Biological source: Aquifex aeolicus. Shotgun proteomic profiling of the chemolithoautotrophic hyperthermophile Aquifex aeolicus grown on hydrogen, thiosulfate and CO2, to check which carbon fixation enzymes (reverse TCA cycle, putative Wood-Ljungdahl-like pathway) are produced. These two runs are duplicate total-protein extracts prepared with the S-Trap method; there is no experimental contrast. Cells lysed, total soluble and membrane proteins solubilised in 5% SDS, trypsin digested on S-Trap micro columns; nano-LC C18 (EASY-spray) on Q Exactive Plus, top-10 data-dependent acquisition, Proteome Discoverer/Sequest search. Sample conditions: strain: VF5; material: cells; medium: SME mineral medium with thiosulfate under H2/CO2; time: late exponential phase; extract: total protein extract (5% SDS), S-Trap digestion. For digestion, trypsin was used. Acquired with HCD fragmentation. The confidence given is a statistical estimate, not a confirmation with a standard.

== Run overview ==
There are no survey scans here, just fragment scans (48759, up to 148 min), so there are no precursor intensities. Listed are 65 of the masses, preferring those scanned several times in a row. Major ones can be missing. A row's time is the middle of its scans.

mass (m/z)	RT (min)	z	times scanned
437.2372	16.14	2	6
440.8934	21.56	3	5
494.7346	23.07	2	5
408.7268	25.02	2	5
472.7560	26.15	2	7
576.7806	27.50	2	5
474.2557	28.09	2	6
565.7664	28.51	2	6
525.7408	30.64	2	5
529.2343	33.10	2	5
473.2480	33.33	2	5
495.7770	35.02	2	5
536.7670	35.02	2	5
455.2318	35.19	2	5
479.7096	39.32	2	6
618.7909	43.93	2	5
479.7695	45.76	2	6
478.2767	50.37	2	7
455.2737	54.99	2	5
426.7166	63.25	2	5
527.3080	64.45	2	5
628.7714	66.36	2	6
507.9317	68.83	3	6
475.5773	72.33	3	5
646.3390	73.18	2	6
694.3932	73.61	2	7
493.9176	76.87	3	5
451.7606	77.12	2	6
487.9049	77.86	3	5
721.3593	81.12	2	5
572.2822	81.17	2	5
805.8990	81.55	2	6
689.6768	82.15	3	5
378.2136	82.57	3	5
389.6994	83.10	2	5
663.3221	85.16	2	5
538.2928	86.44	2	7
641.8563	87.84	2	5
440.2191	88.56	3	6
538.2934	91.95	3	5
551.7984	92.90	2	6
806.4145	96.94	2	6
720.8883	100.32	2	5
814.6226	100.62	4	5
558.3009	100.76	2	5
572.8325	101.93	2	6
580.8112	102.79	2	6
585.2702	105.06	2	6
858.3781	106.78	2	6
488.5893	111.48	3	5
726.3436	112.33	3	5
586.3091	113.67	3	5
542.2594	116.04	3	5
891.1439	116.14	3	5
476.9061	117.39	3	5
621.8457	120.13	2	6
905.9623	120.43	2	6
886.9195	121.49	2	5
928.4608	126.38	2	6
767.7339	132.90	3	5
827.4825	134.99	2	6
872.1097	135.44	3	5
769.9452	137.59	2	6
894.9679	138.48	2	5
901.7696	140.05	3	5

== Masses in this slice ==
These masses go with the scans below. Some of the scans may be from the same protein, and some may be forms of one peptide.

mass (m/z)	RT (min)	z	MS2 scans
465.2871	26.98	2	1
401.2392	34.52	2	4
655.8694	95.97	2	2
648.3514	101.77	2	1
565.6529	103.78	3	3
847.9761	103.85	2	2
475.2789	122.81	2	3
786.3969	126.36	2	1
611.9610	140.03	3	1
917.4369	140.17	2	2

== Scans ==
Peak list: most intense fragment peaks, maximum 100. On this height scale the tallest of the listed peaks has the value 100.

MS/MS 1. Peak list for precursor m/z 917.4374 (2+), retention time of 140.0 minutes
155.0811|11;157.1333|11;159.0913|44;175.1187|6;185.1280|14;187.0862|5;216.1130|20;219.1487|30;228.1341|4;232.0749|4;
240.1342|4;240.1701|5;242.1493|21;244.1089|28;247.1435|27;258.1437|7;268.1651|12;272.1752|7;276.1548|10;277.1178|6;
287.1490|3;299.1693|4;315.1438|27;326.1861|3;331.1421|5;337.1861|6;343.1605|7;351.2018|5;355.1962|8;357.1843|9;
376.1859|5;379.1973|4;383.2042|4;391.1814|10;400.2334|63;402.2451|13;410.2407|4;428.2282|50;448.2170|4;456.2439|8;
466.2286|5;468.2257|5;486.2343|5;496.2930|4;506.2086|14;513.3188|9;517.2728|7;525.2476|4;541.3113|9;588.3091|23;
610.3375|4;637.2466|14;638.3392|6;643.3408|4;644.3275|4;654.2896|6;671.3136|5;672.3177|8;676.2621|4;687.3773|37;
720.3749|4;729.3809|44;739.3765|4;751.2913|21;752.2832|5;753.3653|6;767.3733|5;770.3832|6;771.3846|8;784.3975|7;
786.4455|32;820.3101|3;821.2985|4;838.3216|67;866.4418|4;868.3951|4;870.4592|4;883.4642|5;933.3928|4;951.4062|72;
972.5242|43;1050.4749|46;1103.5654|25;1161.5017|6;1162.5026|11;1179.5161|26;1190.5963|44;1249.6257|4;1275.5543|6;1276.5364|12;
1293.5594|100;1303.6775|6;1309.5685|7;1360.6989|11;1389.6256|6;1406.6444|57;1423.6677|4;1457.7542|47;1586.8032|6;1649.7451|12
Fragment assignments: y11 1293.5594, y8 951.4062, y7 838.3216, a4 400.2334, y12 1406.6444, b4 428.2282, y9 1050.4749, immonium W 159.0913, int GW 244.1089, int AGW 315.1438, y10 1179.5161, b3 242.1493, y6 751.2913, int GW-CO 216.1130, b2 185.1280, y5 637.2466, y4 506.2086, y11-NH3 1276.5364, y14 1649.7451, a2 157.1333, y2 276.1548, y3 391.1814, b5 541.3113, a5 513.3188, int INEV 456.2439, y2-H2O 258.1437, b7 784.3975, int NEV 343.1605, y12-NH3 1389.6256, y10-H2O 1161.5017, y11-H2O 1275.5543, b8 883.4642, b7-NH3 767.3733, b8-NH3 866.4418, y7-NH3 821.2985, int IN 228.1341, y8-H2O 933.3928, y7-H2O 820.3101
Top hit: IAGWINEVLSNMDDEK
Conf.: firm, 99%
Source protein: Serine hydroxymethyltransferase (glyA, O66776)
Another precursor seems to contribute: VFEPGLSMWVVADNIR, charge 2, m/z 916.97; its peaks: y1 175.1187, b2 247.1435, b3 376.1859, y3 402.2451, y4 517.2728, y5 588.3091, b6 643.3408, y6 687.3773, y7 786.4455, y8 972.5242, y9 1103.5654, y10 1190.5963, y11 1303.6775, y12 1360.6989, y13 1457.7542, y14 1586.8032

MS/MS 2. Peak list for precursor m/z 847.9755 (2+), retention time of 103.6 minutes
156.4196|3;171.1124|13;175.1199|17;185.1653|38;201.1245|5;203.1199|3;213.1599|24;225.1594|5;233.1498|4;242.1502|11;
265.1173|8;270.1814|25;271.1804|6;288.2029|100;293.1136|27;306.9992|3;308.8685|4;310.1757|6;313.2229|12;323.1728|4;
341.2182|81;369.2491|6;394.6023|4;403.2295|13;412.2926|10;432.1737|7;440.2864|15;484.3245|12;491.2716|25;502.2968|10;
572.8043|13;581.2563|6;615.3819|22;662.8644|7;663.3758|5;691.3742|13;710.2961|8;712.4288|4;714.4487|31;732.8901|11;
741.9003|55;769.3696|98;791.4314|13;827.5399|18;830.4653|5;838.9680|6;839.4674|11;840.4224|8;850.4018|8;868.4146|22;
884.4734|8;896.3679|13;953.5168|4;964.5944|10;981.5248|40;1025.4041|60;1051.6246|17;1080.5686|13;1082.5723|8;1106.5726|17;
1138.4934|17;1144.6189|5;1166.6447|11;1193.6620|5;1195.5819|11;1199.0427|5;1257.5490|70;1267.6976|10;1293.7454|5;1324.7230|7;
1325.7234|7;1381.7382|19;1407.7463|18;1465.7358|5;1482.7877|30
Fragment assignments: y2 288.2029, y14++ 741.9003, a2 185.1653, y6 714.4487, y14 1482.7877, b2 213.1599, y5 615.3819, b9 868.4146, y13 1381.7382, b14 1407.7463, y7 827.5399, y1 175.1199, y9 1051.6246, y15++ 791.4314, y13++ 691.3742, y3 403.2295, b11 1080.5686, y10 1166.6447, precursor-NH3++ 839.4674, y14-H2O++ 732.8901, y8 964.5944, y11 1267.6976, y4 502.2968, a9 840.4224, b9-H2O 850.4018, y12 isotope 1325.7234, y12 1324.7230, y12++ 662.8644, precursor-H2O++ 838.9680, b12 1193.6620, int VT 201.1245
Top hit: IVTGGTDSHIVLVDLR
Conf.: firm, 99%
Source protein: Serine hydroxymethyltransferase (glyA, O66776)
Another precursor seems to contribute: VAVAVPPQEEEGEEIT, charge 2, m/z 848.92; its peaks: b2 171.1124, y2 233.1498, b3 270.1814, b4 341.2182, b5 440.2864, y11 1257.5490

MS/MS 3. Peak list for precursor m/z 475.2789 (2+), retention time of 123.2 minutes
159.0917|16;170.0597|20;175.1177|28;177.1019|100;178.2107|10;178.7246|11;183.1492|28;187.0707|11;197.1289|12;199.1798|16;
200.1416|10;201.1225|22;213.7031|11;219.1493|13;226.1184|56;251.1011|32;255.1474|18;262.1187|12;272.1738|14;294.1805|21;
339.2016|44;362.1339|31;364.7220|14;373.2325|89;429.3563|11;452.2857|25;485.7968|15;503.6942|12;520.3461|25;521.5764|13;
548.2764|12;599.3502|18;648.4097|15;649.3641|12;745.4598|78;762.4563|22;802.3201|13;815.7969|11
Fragment assignments: a2 177.1019, y6++ 373.2325, y6 745.4598, int PQI 339.2016, int PQIL 452.2857, y4 520.3461, y2 294.1805, int PQILF 599.3502, y5 648.4097, y6-NH3++ 364.7220
Top hit: GFPQILFK
Conf.: good, 95%
Source protein: Protein kinase domain-containing protein (aq_578, O66846)

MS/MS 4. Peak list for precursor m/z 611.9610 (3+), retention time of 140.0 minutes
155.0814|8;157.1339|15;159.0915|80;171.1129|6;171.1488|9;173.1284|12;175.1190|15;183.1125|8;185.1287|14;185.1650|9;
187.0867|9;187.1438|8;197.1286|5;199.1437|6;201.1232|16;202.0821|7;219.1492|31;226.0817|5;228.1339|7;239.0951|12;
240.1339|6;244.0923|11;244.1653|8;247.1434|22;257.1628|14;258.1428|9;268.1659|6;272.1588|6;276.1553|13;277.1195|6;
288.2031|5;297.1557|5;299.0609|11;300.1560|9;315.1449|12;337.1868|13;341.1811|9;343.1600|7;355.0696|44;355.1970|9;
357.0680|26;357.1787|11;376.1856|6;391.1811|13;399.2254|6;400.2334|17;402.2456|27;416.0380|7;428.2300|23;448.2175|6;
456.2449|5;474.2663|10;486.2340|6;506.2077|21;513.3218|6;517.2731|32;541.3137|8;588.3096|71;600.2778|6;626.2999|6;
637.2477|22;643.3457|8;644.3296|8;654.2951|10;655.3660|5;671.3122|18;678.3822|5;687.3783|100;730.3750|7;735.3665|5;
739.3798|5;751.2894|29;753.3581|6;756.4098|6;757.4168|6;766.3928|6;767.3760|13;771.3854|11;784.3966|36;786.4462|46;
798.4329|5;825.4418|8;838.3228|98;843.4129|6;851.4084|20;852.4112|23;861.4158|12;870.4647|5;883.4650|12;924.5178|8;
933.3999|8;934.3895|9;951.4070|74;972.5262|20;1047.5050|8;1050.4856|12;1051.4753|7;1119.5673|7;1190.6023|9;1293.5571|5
The same neutral mass as scan 1, in a different charge state and at about the same time. The peaks in common include scan 1's y3, y4, y5, y6, y7, y8, y9 and y11.
Fragment assignments: y7 838.3228, immonium W 159.0915, y8 951.4070, b7 784.3966, y6 751.2894, b4 428.2300, y5 637.2477, y4 506.2077, a4 400.2334, a2 157.1339, b2 185.1287, y3 391.1811, y2 276.1553, b7-NH3 767.3760, y9 1050.4856, int AGW 315.1449, b8 883.4650, int INE 357.1787, y8-NH3 934.3895, y2-H2O 258.1428, y3-H2O++ 187.0867, b5 541.3137, y8-H2O 933.3999, int NEV 343.1600, b7-H2O 766.3928, int INEV 456.2449, y11 1293.5571
Top hit: IAGWINEVLSNMDDEK
Conf.: firm, 99%
Source protein: Serine hydroxymethyltransferase (glyA, O66776)
Another precursor seems to contribute: VFEPGLSMWVVADNIR, charge 3, m/z 611.65; its peaks: y1 175.1190, b2 247.1434, y2 288.2031, b3 376.1856, y3 402.2456, y4 517.2731, y5 588.3096, b6 643.3457, y6 687.3783, b7 730.3750, y7 786.4462, b8 861.4158, y8 972.5262, y10 1190.6023

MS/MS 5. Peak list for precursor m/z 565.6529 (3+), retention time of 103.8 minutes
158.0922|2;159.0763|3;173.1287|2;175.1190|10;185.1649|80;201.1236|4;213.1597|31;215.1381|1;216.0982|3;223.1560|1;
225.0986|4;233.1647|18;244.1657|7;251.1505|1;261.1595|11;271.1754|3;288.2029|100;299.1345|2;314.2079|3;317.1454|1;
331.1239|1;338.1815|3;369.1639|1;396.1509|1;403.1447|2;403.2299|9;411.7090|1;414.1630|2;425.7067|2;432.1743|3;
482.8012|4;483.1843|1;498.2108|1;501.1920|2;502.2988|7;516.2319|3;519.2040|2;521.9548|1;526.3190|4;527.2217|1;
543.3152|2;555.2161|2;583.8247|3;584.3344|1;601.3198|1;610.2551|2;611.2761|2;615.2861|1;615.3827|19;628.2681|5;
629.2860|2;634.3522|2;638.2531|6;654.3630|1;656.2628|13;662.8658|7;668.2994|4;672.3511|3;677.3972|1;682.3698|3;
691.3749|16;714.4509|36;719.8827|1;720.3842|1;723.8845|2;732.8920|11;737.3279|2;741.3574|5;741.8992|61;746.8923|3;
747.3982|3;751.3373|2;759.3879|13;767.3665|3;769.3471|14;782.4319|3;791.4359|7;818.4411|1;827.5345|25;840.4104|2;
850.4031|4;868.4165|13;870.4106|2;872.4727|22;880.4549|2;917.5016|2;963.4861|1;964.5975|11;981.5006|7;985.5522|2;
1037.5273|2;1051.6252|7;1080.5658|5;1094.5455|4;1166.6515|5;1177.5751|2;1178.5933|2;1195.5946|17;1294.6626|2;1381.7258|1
The same neutral mass as scan 2, in a different charge state and at about the same time. Recurring here: that scan's y7, y8, y9, y10, y12++, y13++, y14++ and y15++.
Fragment assignments: y2 288.2029, a2 185.1649, y14++ 741.8992, y6 714.4509, b2 213.1597, y7 827.5345, y5 615.3827, y13++ 691.3749, b9 868.4165, y8 964.5975, y14-H2O++ 732.8920, y1 175.1190, y3 403.2299, y15++ 791.4359, y9 1051.6252, y4 502.2988, b10 981.5006, y12++ 662.8658, b11 1080.5658, y10 1166.6515, int SH 225.0986, b9-H2O 850.4031, int VT 201.1236, y9++ 526.3190, y8++ 482.8012, int SHI 338.1815, int TG 159.0763, int TGG 216.0982, y2-NH3 271.1754, y13-H2O++ 682.3698, b3 314.2079, y15-H2O++ 782.4319, y10++ 583.8247, int VT-CO 173.1287, y11++ 634.3522, y1-NH3 158.0922, b9-H2O++ 425.7067, int GGTD 331.1239, b10-H2O 963.4861, int HI-CO 223.1560, int HI 251.1505, int TGGT 317.1454
Top hit: IVTGGTDSHIVLVDLR
Conf.: firm, 99%
Source protein: Serine hydroxymethyltransferase (glyA, O66776)

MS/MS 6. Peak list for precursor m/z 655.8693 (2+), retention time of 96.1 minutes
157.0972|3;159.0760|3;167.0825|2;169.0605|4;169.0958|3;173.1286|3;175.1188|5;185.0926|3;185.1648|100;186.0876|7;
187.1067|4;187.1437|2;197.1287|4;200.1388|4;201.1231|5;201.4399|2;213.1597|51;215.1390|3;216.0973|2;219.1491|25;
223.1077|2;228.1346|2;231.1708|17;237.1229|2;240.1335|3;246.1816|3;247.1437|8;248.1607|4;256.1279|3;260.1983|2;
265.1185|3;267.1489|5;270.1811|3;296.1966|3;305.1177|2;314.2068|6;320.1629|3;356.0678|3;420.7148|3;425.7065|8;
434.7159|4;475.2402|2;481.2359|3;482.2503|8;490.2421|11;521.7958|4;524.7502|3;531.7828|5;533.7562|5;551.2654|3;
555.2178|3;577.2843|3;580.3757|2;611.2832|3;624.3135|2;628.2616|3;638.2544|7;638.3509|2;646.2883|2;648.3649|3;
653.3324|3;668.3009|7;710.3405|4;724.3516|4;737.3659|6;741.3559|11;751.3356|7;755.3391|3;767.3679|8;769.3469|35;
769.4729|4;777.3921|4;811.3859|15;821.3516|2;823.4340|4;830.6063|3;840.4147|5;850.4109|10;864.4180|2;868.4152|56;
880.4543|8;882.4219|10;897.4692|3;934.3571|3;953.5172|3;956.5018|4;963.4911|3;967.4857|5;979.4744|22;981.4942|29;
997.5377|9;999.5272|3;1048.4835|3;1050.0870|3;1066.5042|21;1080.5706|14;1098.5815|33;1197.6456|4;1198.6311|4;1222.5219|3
Compared with scan 2, this peptide measures about 384.21 Da lighter. Shared peaks include that scan's b2, b9 and b11. Moved by the same mass: that scan's y5 to 231.1708 (y2 here), y8 to 580.3757 (y5 here), y13 to 997.5377 (y10 here), y14 to 1098.5815 (y11 here).
Fragment assignments: a2 185.1648, b9 868.4152, b2 213.1597, y11 1098.5815, b10 981.4942, y2 231.1708, b11 1080.5706, b9-H2O 850.4109, y10 997.5377, b9-H2O++ 425.7065, b10-H2O++ 482.2503, b3 314.2068, int VT 201.1231, b11-H2O++ 531.7828, b9++ 434.7159, y12 1197.6456, b10-H2O 963.4911, int VT-CO 173.1286, int TG 159.0760, b3-H2O 296.1966, y5 580.3757, int TGG 216.0973
Top hit: IVTGGTDSHIVLV
Conf.: firm, 99%
Source protein: Serine hydroxymethyltransferase (glyA, O66776)

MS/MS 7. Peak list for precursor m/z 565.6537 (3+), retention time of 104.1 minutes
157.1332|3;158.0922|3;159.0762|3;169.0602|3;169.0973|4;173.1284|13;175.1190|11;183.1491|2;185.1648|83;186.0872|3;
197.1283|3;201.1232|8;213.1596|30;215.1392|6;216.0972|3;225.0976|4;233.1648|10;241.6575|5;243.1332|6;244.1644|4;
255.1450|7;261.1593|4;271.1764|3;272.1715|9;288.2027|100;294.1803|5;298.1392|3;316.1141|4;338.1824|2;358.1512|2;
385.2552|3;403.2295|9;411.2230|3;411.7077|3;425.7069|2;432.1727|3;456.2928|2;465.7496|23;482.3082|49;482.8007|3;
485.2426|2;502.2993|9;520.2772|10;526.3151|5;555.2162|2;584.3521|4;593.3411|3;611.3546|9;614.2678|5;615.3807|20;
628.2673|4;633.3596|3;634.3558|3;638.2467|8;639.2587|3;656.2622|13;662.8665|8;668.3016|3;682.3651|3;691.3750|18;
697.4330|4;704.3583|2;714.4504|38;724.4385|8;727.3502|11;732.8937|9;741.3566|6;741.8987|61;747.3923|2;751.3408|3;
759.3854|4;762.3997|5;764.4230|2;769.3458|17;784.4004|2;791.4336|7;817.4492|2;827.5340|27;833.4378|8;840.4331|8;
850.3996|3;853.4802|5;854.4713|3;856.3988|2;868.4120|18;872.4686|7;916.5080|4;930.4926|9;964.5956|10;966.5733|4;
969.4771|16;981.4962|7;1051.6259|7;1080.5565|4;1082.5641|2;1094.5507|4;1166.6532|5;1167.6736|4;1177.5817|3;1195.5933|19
The same precursor as scan 5 and at about the same time. The peaks in common include scan 5's y9, y9++, y10, y11++, y12++, y13++, y14++ and y15++.
Fragment assignments: y2 288.2027, a2 185.1648, y14++ 741.8987, y6 714.4504, b2 213.1596, y7 827.5340, y5 615.3807, y13++ 691.3750, b9 868.4120, int VT-CO 173.1284, y1 175.1190, y8 964.5956, y4 502.2993, y3 403.2295, y14-H2O++ 732.8937, y12++ 662.8665, int VT 201.1232, y15++ 791.4336, b10 981.4962, y9 1051.6259, y10 1166.6532, y9++ 526.3151, int SH 225.0976, y11++ 634.3558, int TG 159.0762, y2-NH3 271.1764, int TGG 216.0972, y8++ 482.8007, b9-H2O 850.3996, y13-H2O++ 682.3651, y1-NH3 158.0922, b9-H2O++ 425.7069, int SHI 338.1824
Top hit: IVTGGTDSHIVLVDLR
Conf.: firm, 99%
Source protein: Serine hydroxymethyltransferase (glyA, O66776)
Another precursor seems to contribute: GQYGHAIIEIEPLPR, charge 3, m/z 564.97; its peaks: b2 186.0872, y2 272.1715, y3 385.2552, y4 482.3082, y5 611.3546, b6 614.2678, y6 724.4385, b7 727.3502, b8 840.4331, y7 853.4802, b9 969.4771, b10 1082.5641

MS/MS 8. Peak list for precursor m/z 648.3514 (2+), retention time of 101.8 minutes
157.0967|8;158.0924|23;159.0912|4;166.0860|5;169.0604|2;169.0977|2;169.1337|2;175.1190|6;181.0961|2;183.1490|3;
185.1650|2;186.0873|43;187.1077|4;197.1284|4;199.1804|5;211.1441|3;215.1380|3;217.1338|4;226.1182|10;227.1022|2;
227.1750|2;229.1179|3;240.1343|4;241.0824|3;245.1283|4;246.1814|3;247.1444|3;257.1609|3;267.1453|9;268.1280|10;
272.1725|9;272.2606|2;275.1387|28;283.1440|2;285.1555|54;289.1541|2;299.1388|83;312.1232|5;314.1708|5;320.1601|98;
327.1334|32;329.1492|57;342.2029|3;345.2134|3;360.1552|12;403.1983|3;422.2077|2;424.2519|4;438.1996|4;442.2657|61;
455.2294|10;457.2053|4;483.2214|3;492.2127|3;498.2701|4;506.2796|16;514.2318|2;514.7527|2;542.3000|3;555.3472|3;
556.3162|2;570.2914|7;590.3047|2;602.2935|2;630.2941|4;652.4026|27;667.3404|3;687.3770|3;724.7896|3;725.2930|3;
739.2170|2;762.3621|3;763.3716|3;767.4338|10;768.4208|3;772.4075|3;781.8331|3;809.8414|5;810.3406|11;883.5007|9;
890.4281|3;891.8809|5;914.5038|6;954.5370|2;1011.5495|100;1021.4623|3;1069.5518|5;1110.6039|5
Fragment assignments: y9 1011.5495, y4 442.2657, b3 285.1555, b2 186.0873, y6 652.4026, a2 158.0924, y9++ 506.2796, int PFD 360.1552, b3-NH3 268.1280, y7 767.4338, b3-H2O 267.1453, int PFDPL 570.2914, y8 914.5038, int PFDP 457.2053, y4-H2O 424.2519, int PF-CO 217.1338, int PF 245.1283, int VP 197.1284, a3 257.1609, int PL 211.1441, int PFDPLP 667.3404, y3 345.2134, y5 555.3472, int PL-CO 183.1490, b2-NH3 169.0604, int VP-CO 169.1337
Top hit: NAVPFDPLPPTK
Conf.: firm, 99%
Source protein: Serine hydroxymethyltransferase (glyA, O66776)
Another precursor seems to contribute: ILDAPVGEGLVGR, charge 2, m/z 648.37; its peaks: y1 175.1190, b2 227.1750, b3 342.2029, y7 687.3770, y9 883.5007, y10 954.5370

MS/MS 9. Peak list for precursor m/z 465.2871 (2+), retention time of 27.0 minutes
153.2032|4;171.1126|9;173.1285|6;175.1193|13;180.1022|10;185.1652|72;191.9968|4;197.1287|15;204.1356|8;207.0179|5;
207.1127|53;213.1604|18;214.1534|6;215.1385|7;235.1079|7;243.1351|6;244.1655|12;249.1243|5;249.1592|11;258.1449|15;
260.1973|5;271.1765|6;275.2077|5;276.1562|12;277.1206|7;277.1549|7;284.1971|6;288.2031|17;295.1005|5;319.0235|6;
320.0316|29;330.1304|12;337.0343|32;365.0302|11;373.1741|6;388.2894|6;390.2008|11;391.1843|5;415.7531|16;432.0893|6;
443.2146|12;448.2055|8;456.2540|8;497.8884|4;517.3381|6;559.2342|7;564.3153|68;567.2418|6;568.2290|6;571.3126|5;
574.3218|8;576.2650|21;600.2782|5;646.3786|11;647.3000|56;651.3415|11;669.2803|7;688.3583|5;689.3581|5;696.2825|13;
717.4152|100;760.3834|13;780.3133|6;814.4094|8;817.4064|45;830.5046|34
Fragment assignments: y6 717.4152, a2 185.1652, y7 830.5046, b2 213.1604, y7++ 415.7531, int LAEE 443.2146, int AEE 330.1304, y5 646.3786, y3 388.2894, b3 284.1971, y4 517.3381, y2 275.2077
Top hit: VLAEELKK
Conf.: firm, 99%
Source protein: Serine hydroxymethyltransferase (glyA, O66776)

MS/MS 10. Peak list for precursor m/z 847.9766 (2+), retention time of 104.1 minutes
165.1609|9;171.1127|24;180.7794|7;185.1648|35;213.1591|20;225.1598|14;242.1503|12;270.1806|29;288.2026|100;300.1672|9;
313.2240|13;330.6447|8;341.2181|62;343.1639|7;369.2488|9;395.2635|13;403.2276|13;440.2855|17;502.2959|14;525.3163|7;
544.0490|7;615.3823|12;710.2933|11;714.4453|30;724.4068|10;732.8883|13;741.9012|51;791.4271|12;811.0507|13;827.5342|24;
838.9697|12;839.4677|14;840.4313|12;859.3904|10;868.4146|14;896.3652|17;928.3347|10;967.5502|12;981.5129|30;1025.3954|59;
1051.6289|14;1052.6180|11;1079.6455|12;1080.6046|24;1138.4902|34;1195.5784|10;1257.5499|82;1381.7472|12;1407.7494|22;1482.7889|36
The same neutral mass as scan 7, in a different charge state and at about the same time. Shared peaks include that scan's y3, y4, y5, y6, y7, y9, y14++ and y15++.
Fragment assignments: y2 288.2026, y14++ 741.9012, y14 1482.7889, a2 185.1648, y6 714.4453, b10 981.5129, y7 827.5342, b14 1407.7494, b2 213.1591, precursor-NH3++ 839.4677, y9 1051.6289, y4 502.2959, b9 868.4146, y3 403.2276, y14-H2O++ 732.8883, y15++ 791.4271, y5 615.3823, precursor-H2O++ 838.9697, y13 1381.7472
Top hit: IVTGGTDSHIVLVDLR
Conf.: firm, 99%
Source protein: Serine hydroxymethyltransferase (glyA, O66776)
Another precursor seems to contribute: VAVAVPPQEEEGEEIT, charge 2, m/z 848.92; its peaks: b2 171.1127, b3 270.1806, b4 341.2181, b5 440.2855, y11 1257.5499

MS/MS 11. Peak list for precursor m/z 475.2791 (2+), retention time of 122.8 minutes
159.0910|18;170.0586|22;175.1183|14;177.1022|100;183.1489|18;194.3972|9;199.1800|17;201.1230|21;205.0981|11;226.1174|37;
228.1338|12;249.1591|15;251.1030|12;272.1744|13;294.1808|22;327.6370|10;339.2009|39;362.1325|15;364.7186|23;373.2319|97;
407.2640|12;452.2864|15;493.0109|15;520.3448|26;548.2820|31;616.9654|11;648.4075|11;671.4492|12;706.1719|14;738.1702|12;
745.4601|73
Same precursor as scan 3 and at about the same time. The peaks in common include that scan's y2, y4, y5, y6 and y6++.
Fragment assignments: a2 177.1022, y6++ 373.2319, y6 745.4601, int PQI 339.2009, int PQ 226.1174, y4 520.3448, y6-NH3++ 364.7186, y2 294.1808, int PQIL 452.2864, y3 407.2640, y5 648.4075, b2 205.0981
Top hit: GFPQILFK
Conf.: firm, 99%
Source protein: Protein kinase domain-containing protein (aq_578, O66846)

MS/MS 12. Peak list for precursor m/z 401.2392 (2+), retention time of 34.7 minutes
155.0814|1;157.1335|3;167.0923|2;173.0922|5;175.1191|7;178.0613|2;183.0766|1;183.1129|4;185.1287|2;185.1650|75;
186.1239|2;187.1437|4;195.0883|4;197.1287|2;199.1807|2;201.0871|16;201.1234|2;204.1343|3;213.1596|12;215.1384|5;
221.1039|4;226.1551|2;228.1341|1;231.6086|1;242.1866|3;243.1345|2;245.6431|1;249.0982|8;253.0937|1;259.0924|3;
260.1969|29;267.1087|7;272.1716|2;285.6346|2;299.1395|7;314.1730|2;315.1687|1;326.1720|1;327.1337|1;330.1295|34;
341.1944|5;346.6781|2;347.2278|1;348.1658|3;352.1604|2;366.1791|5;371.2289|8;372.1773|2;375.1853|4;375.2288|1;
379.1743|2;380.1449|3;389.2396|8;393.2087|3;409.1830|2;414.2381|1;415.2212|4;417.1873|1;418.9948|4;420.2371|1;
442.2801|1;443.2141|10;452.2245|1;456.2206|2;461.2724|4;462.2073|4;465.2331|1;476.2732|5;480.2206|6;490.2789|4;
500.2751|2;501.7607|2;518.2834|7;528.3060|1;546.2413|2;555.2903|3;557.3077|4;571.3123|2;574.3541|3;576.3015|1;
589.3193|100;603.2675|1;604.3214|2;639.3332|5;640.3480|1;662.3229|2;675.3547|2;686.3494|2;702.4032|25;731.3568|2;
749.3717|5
Against scan 9, this peptide measures about 128.10 Da lighter. Shared peaks include scan 9's b2. Moved by the same mass: scan 9's y3 to 260.1969 (y2 here), y4 to 389.2396 (y3 here), y5 to 518.2834 (y4 here), y6 to 589.3193 (y5 here), y7 to 702.4032 (y6 here).
Fragment assignments: y5 589.3193, a2 185.1650, int AEE 330.1295, y2 260.1969, y6 702.4032, int AE 201.0871, b2 213.1596, int LAEE 443.2141, y3-H2O 371.2289, y3 389.2396, y4 518.2834, int EL-CO 215.1384, int AE-CO 173.0922, int EE 259.0924, y2-H2O 242.1866, int LA-CO 157.1335, int LA 185.1287, int EL 243.1345, y4-H2O 500.2751, int EEL 372.1773, y5-H2O 571.3123, int LAE 314.1730, int AE-H2O 183.0766
Top hit: VLAEELK
Conf.: fair, 65%
Next best: VIAEEIK, speculative, 35%
Source protein: Serine hydroxymethyltransferase (glyA, O66776)
Another precursor seems to contribute: EHVNVGTIGHVDHGK, charge 4, m/z 400.46; its peaks: y2 204.1343, b2 267.1087, y3 341.1944, b3 366.1791, y4 456.2206, b4 480.2206, y5 555.2903, y7 749.3717

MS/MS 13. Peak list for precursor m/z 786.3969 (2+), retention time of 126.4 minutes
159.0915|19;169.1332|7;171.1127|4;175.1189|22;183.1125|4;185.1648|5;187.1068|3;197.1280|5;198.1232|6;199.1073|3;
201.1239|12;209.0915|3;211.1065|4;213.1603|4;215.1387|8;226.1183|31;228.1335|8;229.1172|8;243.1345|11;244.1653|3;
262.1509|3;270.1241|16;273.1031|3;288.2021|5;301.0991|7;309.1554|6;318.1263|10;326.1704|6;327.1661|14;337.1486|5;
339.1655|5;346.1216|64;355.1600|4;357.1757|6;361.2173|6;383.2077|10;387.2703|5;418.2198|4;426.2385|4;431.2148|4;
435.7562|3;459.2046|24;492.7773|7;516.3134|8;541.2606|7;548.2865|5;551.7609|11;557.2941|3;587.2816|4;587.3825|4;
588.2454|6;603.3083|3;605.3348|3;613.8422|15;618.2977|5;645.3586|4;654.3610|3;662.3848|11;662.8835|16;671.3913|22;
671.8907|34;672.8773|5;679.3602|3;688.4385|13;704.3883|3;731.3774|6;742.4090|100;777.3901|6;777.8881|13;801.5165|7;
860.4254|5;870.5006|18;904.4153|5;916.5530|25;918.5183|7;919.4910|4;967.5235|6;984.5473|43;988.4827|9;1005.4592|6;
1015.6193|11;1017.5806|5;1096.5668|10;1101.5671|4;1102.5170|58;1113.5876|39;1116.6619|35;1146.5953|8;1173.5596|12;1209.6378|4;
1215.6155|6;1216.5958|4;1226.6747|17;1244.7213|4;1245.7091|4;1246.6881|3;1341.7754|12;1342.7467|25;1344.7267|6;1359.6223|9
Fragment assignments: y1 175.1189, immonium W 159.0915, a2 201.1239, y8 988.4827, b2 229.1172, y10 1215.6155, b3 357.1757, y6 731.3774, precursor-H2O++ 777.3901, y7 860.4254, b3-H2O 339.1655, y5 618.2977, y3 418.2198, y9 1101.5671, b2-H2O 211.1065
Top hit: EVQNLQELAEGWR
Conf.: good, 90%
Source protein: Protein kinase domain-containing protein (aq_578, O66846)

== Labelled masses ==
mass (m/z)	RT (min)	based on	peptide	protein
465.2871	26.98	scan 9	VLAEELKK	glyA
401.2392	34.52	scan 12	VLAEELK (I or L uncertain)	glyA
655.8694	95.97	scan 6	IVTGGTDSHIVLV	glyA
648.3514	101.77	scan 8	NAVPFDPLPPTK	glyA
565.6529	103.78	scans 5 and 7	IVTGGTDSHIVLVDLR	glyA
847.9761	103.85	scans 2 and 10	IVTGGTDSHIVLVDLR	glyA
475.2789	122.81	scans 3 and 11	GFPQILFK	Protein kinase domain-containing protein (O66846)
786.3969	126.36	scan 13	EVQNLQELAEGWR	Protein kinase domain-containing protein (O66846)
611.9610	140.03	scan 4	IAGWINEVLSNMDDEK	glyA
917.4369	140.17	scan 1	IAGWINEVLSNMDDEK	glyA

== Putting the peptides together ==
- Scans 1, 2, 4, 5, 6, 7, 8, 9, 10 and 12: 6 peptides of Serine hydroxymethyltransferase (glyA, O66776). These scans cover residues 291-298, 303-318, 341-352 and 376-391 of its 428 residues.
- Scans 3, 11 and 13: 2 peptides of Protein kinase domain-containing protein (aq_578, O66846). These scans cover residues 9-21 and 63-70 of its 192 residues.